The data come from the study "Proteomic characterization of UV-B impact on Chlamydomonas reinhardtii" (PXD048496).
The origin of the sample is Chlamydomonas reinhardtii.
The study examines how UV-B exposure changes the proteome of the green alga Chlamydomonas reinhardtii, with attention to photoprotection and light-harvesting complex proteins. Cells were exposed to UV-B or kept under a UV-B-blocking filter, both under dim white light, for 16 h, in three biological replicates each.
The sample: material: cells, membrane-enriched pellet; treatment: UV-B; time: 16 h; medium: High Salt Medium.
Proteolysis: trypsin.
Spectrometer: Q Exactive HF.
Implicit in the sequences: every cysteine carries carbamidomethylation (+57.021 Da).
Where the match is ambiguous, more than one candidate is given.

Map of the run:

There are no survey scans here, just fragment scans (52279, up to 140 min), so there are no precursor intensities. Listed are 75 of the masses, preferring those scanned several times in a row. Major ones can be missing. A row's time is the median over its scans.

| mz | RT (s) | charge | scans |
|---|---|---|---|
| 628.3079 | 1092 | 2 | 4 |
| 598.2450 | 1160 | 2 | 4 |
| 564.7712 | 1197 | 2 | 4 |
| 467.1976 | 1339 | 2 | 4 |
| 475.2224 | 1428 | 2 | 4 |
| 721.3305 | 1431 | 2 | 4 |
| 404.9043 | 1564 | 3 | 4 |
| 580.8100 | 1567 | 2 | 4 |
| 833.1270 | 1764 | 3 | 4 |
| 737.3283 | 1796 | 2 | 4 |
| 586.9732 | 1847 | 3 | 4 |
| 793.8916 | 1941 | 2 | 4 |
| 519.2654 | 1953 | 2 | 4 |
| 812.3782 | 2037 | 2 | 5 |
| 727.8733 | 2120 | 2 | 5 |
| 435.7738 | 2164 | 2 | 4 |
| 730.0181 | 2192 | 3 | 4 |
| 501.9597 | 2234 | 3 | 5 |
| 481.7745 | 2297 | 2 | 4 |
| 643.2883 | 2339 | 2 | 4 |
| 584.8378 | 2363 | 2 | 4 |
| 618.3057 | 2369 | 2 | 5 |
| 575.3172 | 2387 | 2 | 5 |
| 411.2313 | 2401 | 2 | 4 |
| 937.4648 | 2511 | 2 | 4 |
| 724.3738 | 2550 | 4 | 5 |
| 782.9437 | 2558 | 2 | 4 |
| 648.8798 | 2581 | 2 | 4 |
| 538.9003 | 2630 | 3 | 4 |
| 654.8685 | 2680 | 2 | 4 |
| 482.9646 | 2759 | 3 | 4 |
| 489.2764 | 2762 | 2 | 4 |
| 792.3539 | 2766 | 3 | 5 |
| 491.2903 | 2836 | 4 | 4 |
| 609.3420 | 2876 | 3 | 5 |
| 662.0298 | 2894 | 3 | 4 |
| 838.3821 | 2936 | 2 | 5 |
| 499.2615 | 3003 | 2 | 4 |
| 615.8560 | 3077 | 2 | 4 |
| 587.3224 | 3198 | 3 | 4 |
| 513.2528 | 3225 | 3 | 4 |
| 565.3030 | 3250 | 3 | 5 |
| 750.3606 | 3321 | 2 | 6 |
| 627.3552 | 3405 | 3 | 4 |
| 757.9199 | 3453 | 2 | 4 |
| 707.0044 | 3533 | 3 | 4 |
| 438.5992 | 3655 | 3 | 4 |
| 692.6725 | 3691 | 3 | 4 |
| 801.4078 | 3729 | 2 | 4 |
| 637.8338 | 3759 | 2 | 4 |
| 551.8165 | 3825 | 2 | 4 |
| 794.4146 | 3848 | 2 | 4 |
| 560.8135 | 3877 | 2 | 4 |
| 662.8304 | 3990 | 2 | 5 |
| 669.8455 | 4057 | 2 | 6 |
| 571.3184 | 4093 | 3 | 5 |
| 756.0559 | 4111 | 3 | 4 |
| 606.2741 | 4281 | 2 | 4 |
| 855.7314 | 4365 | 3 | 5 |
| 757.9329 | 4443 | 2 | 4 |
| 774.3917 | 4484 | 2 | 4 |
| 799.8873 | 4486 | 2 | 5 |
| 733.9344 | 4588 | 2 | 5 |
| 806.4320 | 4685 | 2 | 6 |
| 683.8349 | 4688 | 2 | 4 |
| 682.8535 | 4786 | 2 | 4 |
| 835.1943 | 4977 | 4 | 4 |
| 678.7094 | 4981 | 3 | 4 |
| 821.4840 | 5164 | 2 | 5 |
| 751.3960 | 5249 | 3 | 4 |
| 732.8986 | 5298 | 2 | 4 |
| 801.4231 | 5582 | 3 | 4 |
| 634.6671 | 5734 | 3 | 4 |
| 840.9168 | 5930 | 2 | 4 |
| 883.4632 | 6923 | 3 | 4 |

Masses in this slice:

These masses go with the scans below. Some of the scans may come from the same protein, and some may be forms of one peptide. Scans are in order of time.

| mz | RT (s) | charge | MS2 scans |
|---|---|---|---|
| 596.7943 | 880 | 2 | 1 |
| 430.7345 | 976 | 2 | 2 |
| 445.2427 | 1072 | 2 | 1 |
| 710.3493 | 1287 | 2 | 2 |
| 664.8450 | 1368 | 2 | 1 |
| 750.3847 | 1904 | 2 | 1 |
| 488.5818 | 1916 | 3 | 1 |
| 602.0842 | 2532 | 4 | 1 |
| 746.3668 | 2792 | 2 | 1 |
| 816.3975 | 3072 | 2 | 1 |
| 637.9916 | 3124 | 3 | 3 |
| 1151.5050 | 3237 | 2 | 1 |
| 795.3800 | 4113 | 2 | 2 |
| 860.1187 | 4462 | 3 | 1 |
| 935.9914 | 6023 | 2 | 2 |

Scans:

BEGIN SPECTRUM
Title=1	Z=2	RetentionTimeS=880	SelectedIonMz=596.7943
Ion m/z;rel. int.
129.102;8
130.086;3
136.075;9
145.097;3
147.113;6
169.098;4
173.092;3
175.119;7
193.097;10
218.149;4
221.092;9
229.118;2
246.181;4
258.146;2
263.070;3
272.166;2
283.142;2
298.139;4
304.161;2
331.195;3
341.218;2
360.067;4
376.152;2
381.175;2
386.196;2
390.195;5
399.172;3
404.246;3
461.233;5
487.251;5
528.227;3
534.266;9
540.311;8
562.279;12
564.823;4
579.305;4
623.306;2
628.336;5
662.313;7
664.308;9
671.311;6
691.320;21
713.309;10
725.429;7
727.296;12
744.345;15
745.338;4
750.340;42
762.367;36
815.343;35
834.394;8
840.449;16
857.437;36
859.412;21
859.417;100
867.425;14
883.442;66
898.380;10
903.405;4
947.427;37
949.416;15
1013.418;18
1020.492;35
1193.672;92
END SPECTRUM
Annotated peaks:
y1-H2O: 129.102
y1-NH3: 130.086
immonium Y: 136.075
y1: 147.113
a2: 193.097
b2: 221.092
int. PAE: 298.139
y3: 390.195
y4: 461.233
y5: 562.279
y6: 691.320
y7-H2O: 744.345
y7-NH3: 745.338
y7: 762.367
y8: 859.417
Candidate sequences:
#1 GYLPAETAQDK	0.99

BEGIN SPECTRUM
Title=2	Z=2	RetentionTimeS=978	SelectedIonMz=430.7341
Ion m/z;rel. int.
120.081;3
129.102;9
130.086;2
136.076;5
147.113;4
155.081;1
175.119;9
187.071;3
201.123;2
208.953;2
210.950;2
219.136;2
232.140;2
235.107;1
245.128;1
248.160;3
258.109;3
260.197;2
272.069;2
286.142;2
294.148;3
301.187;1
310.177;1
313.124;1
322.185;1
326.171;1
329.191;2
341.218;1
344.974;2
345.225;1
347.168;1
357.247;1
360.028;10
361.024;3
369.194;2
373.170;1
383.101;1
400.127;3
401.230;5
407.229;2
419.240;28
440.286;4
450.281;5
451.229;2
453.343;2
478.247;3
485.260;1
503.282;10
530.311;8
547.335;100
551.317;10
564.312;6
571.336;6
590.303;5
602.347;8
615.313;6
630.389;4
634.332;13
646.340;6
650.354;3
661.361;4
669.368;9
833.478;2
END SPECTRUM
Annotated peaks: nothing assigned
Candidate sequences: no reliable match

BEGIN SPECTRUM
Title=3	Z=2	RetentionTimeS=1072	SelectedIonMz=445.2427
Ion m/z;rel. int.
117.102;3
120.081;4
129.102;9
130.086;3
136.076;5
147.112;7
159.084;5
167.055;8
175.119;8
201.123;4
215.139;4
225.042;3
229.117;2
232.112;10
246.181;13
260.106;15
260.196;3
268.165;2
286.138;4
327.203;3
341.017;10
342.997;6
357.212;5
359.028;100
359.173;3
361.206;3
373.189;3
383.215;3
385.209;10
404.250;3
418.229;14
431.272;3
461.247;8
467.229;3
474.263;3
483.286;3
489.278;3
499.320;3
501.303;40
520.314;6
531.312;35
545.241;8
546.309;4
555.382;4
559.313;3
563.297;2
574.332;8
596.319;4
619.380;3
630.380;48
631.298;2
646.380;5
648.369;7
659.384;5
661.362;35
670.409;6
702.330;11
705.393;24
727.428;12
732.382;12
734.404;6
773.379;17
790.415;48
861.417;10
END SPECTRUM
Annotated peaks:
y1-H2O: 129.102
y1-NH3: 130.086
y1: 147.112
a2: 232.112
y2: 246.181
b2: 260.106
int. LGD: 286.138
b3: 359.173
y3: 361.206
int. CVL: 373.189
int. VLGD: 385.209
y4: 418.229
y5: 531.312
y6: 630.380
y7-NH3: 773.379
y7: 790.415
Candidate sequences:
#1 VCVLGDVK	0.99

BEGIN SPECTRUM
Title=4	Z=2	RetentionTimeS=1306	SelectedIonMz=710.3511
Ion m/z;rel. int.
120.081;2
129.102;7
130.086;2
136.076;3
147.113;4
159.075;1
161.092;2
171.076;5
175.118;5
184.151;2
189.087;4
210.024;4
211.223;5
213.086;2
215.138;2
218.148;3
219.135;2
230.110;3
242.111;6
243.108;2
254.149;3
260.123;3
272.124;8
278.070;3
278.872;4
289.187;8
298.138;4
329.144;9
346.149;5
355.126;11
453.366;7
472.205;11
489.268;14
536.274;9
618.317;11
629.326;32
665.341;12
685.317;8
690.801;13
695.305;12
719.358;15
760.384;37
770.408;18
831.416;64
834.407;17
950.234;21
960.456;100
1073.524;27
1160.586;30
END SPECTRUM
Annotated peaks:
y1-H2O: 129.102
y1-NH3: 130.086
y1: 147.113
int. SA: 159.075
a2: 161.092
b2-H2O: 171.076
b2: 189.087
y2: 218.148
b3-H2O: 242.111
b3: 260.123
int. EAA: 272.124
y3: 289.187
b4-H2O: 329.144
y5: 489.268
y6: 618.317
y8: 760.384
y9: 831.416
y10: 960.456
y12: 1160.586
Candidate sequences:
#1 TSASLEAAAEAEAAK	0.99

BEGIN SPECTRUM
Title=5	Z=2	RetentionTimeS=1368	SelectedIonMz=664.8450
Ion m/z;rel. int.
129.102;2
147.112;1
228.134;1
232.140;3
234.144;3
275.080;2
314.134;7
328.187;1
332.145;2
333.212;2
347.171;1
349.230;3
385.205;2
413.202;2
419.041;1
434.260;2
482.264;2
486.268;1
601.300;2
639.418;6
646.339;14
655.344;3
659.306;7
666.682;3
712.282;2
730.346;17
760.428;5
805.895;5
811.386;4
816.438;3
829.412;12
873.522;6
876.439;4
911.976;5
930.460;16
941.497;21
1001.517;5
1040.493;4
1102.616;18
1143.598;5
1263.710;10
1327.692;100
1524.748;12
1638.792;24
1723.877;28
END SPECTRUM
Annotated peaks:
y2: 232.140
b3: 328.187
y3: 347.171
b5-H2O: 482.264
y7: 659.306
y8: 730.346
y9: 829.412
y10: 930.460
y11: 1001.517
Candidate sequences:
#1 VDLATVAGTGPN[Deamidated]GR	0.85

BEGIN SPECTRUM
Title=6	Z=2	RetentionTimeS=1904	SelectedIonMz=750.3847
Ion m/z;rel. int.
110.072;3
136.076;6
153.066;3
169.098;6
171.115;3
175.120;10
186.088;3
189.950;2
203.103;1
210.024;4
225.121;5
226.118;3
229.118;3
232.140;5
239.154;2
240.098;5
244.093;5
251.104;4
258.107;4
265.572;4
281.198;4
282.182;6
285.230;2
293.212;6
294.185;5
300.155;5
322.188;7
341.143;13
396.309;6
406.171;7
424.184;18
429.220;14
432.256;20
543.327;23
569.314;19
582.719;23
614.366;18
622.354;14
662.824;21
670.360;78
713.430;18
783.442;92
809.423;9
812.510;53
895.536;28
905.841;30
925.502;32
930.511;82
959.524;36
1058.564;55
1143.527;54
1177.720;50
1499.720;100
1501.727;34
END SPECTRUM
Annotated peaks:
immonium H: 110.072
y1: 175.120
a3: 226.118
y2: 232.140
b4: 341.143
b5-H2O: 424.184
y4: 432.256
y5: 569.314
y6: 670.360
y7: 783.442
y8: 930.511
y9: 1058.564
Candidate sequences:
#1 [Gln->pyro-Glu]-QAASTQFITHTVGR	0.99

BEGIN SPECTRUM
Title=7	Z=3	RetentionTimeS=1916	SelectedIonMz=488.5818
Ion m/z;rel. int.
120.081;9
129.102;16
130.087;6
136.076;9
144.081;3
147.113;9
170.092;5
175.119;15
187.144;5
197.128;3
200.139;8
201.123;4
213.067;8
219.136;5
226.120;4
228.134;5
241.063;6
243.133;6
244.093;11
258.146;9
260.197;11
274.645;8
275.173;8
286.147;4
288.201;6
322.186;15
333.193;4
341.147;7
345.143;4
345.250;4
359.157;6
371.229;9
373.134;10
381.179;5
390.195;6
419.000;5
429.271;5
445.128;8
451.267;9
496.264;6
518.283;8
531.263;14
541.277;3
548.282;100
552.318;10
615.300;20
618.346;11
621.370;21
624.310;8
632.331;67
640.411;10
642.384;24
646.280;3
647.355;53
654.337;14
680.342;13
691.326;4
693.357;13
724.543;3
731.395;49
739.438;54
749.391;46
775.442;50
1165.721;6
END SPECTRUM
Annotated peaks:
immonium F: 120.081
y1: 175.119
y3++: 226.120
y4++: 274.645
y2: 322.186
y4-NH3: 531.263
y4: 548.282
y5: 647.355
y6: 775.442
Candidate sequences:
#1 NMNESLKVPEFR	0.99

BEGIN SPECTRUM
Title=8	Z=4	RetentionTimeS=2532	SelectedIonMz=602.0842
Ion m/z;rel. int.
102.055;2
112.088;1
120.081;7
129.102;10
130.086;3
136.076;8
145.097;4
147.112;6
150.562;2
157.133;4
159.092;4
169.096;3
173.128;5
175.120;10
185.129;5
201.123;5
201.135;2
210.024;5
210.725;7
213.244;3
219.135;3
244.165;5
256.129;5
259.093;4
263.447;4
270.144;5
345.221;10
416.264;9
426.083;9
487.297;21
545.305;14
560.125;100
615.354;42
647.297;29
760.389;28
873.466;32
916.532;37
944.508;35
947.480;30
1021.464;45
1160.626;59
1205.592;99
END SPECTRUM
Annotated peaks:
immonium E: 102.055
immonium R-NH3: 112.088
immonium F: 120.081
a2: 145.097
y1: 175.120
b3-H2O: 256.129
y3: 345.221
y4: 416.264
y5: 487.297
y6: 615.354
y9: 916.532
y11: 1160.626
Candidate sequences:
#1 ATTVSELRGTTKPFSTLQAAVAR	0.90

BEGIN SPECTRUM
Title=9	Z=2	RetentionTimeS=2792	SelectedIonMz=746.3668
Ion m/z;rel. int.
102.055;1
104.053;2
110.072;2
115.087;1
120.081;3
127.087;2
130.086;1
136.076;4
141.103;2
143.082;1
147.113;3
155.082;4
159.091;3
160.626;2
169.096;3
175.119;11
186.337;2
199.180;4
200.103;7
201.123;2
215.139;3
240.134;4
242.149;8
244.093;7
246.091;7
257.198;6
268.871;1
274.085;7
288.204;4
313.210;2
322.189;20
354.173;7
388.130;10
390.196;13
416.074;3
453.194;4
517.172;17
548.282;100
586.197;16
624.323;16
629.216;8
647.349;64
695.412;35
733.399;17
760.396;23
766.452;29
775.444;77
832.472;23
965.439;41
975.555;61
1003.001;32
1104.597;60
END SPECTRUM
Against scan 7, the neutral mass is about 28.00 Da heavier. The peaks in common include scan 7's y1, y2, y4, y5 and y6.
Annotated peaks:
immonium E: 102.055
immonium M: 104.053
immonium F: 120.081
y1: 175.119
int. SL: 201.123
int. NE: 244.093
a2: 246.091
b2: 274.085
y2: 322.189
b3: 388.130
b4: 517.172
y4: 548.282
b5-H2O: 586.197
y5: 647.349
y6: 775.444
y8: 975.555
y9: 1104.597
Candidate sequences:
#1 [Formyl]-NMNESLKVPEFR	0.90

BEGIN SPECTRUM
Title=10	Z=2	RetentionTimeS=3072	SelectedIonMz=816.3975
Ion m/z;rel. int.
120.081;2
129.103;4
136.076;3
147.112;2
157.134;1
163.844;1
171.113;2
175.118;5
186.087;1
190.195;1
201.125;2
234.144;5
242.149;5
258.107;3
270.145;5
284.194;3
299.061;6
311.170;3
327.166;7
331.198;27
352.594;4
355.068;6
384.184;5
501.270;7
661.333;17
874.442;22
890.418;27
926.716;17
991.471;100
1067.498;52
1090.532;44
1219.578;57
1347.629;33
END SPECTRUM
Annotated peaks:
y1-H2O: 129.103
y1: 147.112
y2: 234.144
a3: 242.149
b3: 270.145
b4: 327.166
y3: 331.198
b5: 384.184
y6: 661.333
y8: 874.442
Candidate sequences:
#1 [Formyl]-GALGGTCLNVGCIPSK	0.85

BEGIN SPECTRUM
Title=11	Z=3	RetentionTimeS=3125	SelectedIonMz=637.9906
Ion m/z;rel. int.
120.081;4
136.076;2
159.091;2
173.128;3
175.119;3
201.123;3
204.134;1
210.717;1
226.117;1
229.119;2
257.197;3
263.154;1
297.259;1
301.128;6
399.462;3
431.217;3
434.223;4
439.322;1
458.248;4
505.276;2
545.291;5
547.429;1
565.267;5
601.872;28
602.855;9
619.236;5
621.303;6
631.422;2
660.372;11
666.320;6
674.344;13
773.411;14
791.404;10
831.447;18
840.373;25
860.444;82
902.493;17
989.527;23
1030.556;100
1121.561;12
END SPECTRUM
Annotated peaks:
immonium F: 120.081
y2: 204.134
y4: 434.223
y5: 565.267
b6: 660.372
y6: 666.320
b13++: 674.344
b7-H2O: 773.411
b7: 791.404
y8: 840.373
y11: 1121.561
Candidate sequences:
#1 AVKDVFMPALSSTMTEGK	0.90

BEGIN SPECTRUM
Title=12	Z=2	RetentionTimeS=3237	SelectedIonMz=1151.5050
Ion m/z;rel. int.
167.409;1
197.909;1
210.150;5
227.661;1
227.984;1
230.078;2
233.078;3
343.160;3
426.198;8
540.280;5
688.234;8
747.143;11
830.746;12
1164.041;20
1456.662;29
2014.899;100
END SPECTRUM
Annotated peaks: nothing assigned
Candidate sequences: none found

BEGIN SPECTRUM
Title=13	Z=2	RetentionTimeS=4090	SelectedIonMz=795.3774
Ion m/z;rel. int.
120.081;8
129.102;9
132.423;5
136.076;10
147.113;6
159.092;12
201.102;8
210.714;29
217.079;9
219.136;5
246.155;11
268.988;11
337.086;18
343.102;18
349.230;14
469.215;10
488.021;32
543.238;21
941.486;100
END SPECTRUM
Annotated peaks: nothing assigned
Candidate sequences: unknown

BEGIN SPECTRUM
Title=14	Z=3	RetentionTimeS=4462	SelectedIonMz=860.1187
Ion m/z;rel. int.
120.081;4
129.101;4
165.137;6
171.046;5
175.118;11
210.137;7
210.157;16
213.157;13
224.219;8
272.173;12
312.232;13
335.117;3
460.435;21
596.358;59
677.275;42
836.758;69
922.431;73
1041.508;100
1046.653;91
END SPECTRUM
Annotated peaks: nothing assigned
Candidate sequences: unassigned

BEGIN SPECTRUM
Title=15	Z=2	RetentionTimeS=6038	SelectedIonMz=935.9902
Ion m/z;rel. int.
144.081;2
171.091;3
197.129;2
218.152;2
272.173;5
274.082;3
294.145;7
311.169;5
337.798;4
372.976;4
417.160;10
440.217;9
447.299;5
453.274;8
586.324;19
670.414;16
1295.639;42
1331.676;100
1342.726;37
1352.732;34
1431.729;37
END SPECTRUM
Annotated peaks: nothing assigned
Candidate sequences: not identified

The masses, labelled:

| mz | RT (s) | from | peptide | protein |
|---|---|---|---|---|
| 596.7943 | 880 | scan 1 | GYLPAETAQDK | dxs |
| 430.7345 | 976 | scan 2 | unlabelled | - |
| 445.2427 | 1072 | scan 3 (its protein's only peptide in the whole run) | VCVLGDVK | Ribosomal protein (A8I4T2) (rests on one peptide) |
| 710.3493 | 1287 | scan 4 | TSASLEAAAEAEAAK | Uncharacterized protein (A0A2K3DNT9) |
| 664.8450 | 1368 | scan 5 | VDLATVAGTGPN[Deamidated]GR | Dihydrolipoamide acetyltransferase component of pyruvate dehydrogenase complex (A0A2K3DW88) |
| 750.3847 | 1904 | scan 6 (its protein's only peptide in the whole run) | [Gln->pyro-Glu]-QAASTQFITHTVGR | Uncharacterized protein (A8J1W1) (rests on one peptide) |
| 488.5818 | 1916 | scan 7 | NMNESLKVPEFR | Dihydrolipoamide acetyltransferase component of pyruvate dehydrogenase complex (A0A2K3DW88) |
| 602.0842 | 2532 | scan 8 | ATTVSELRGTTKPFSTLQAAVAR | Dihydrolipoamide acetyltransferase component of pyruvate dehydrogenase complex (A0A2K3DW88) |
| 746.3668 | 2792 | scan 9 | [Formyl]-NMNESLKVPEFR | Dihydrolipoamide acetyltransferase component of pyruvate dehydrogenase complex (A0A2K3DW88) |
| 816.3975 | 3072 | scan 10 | [Formyl]-GALGGTCLNVGCIPSK | Dihydrolipoyl dehydrogenase (A8J1T4) |
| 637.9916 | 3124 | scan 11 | AVKDVFMPALSSTMTEGK | Dihydrolipoamide acetyltransferase component of pyruvate dehydrogenase complex (A0A2K3DW88) |
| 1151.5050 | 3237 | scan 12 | unlabelled | - |
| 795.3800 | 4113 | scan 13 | unlabelled | - |
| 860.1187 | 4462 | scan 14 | unlabelled | - |
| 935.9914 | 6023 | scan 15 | unlabelled | - |

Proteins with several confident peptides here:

- Scans 5, 7, 8, 9 and 11: 4 peptides of Dihydrolipoamide acetyltransferase component of pyruvate dehydrogenase complex (CHLRE_03g158900v5, A0A2K3DW88). These scans cover residues 33-50, 201-214 and 263-297 of its 494 residues.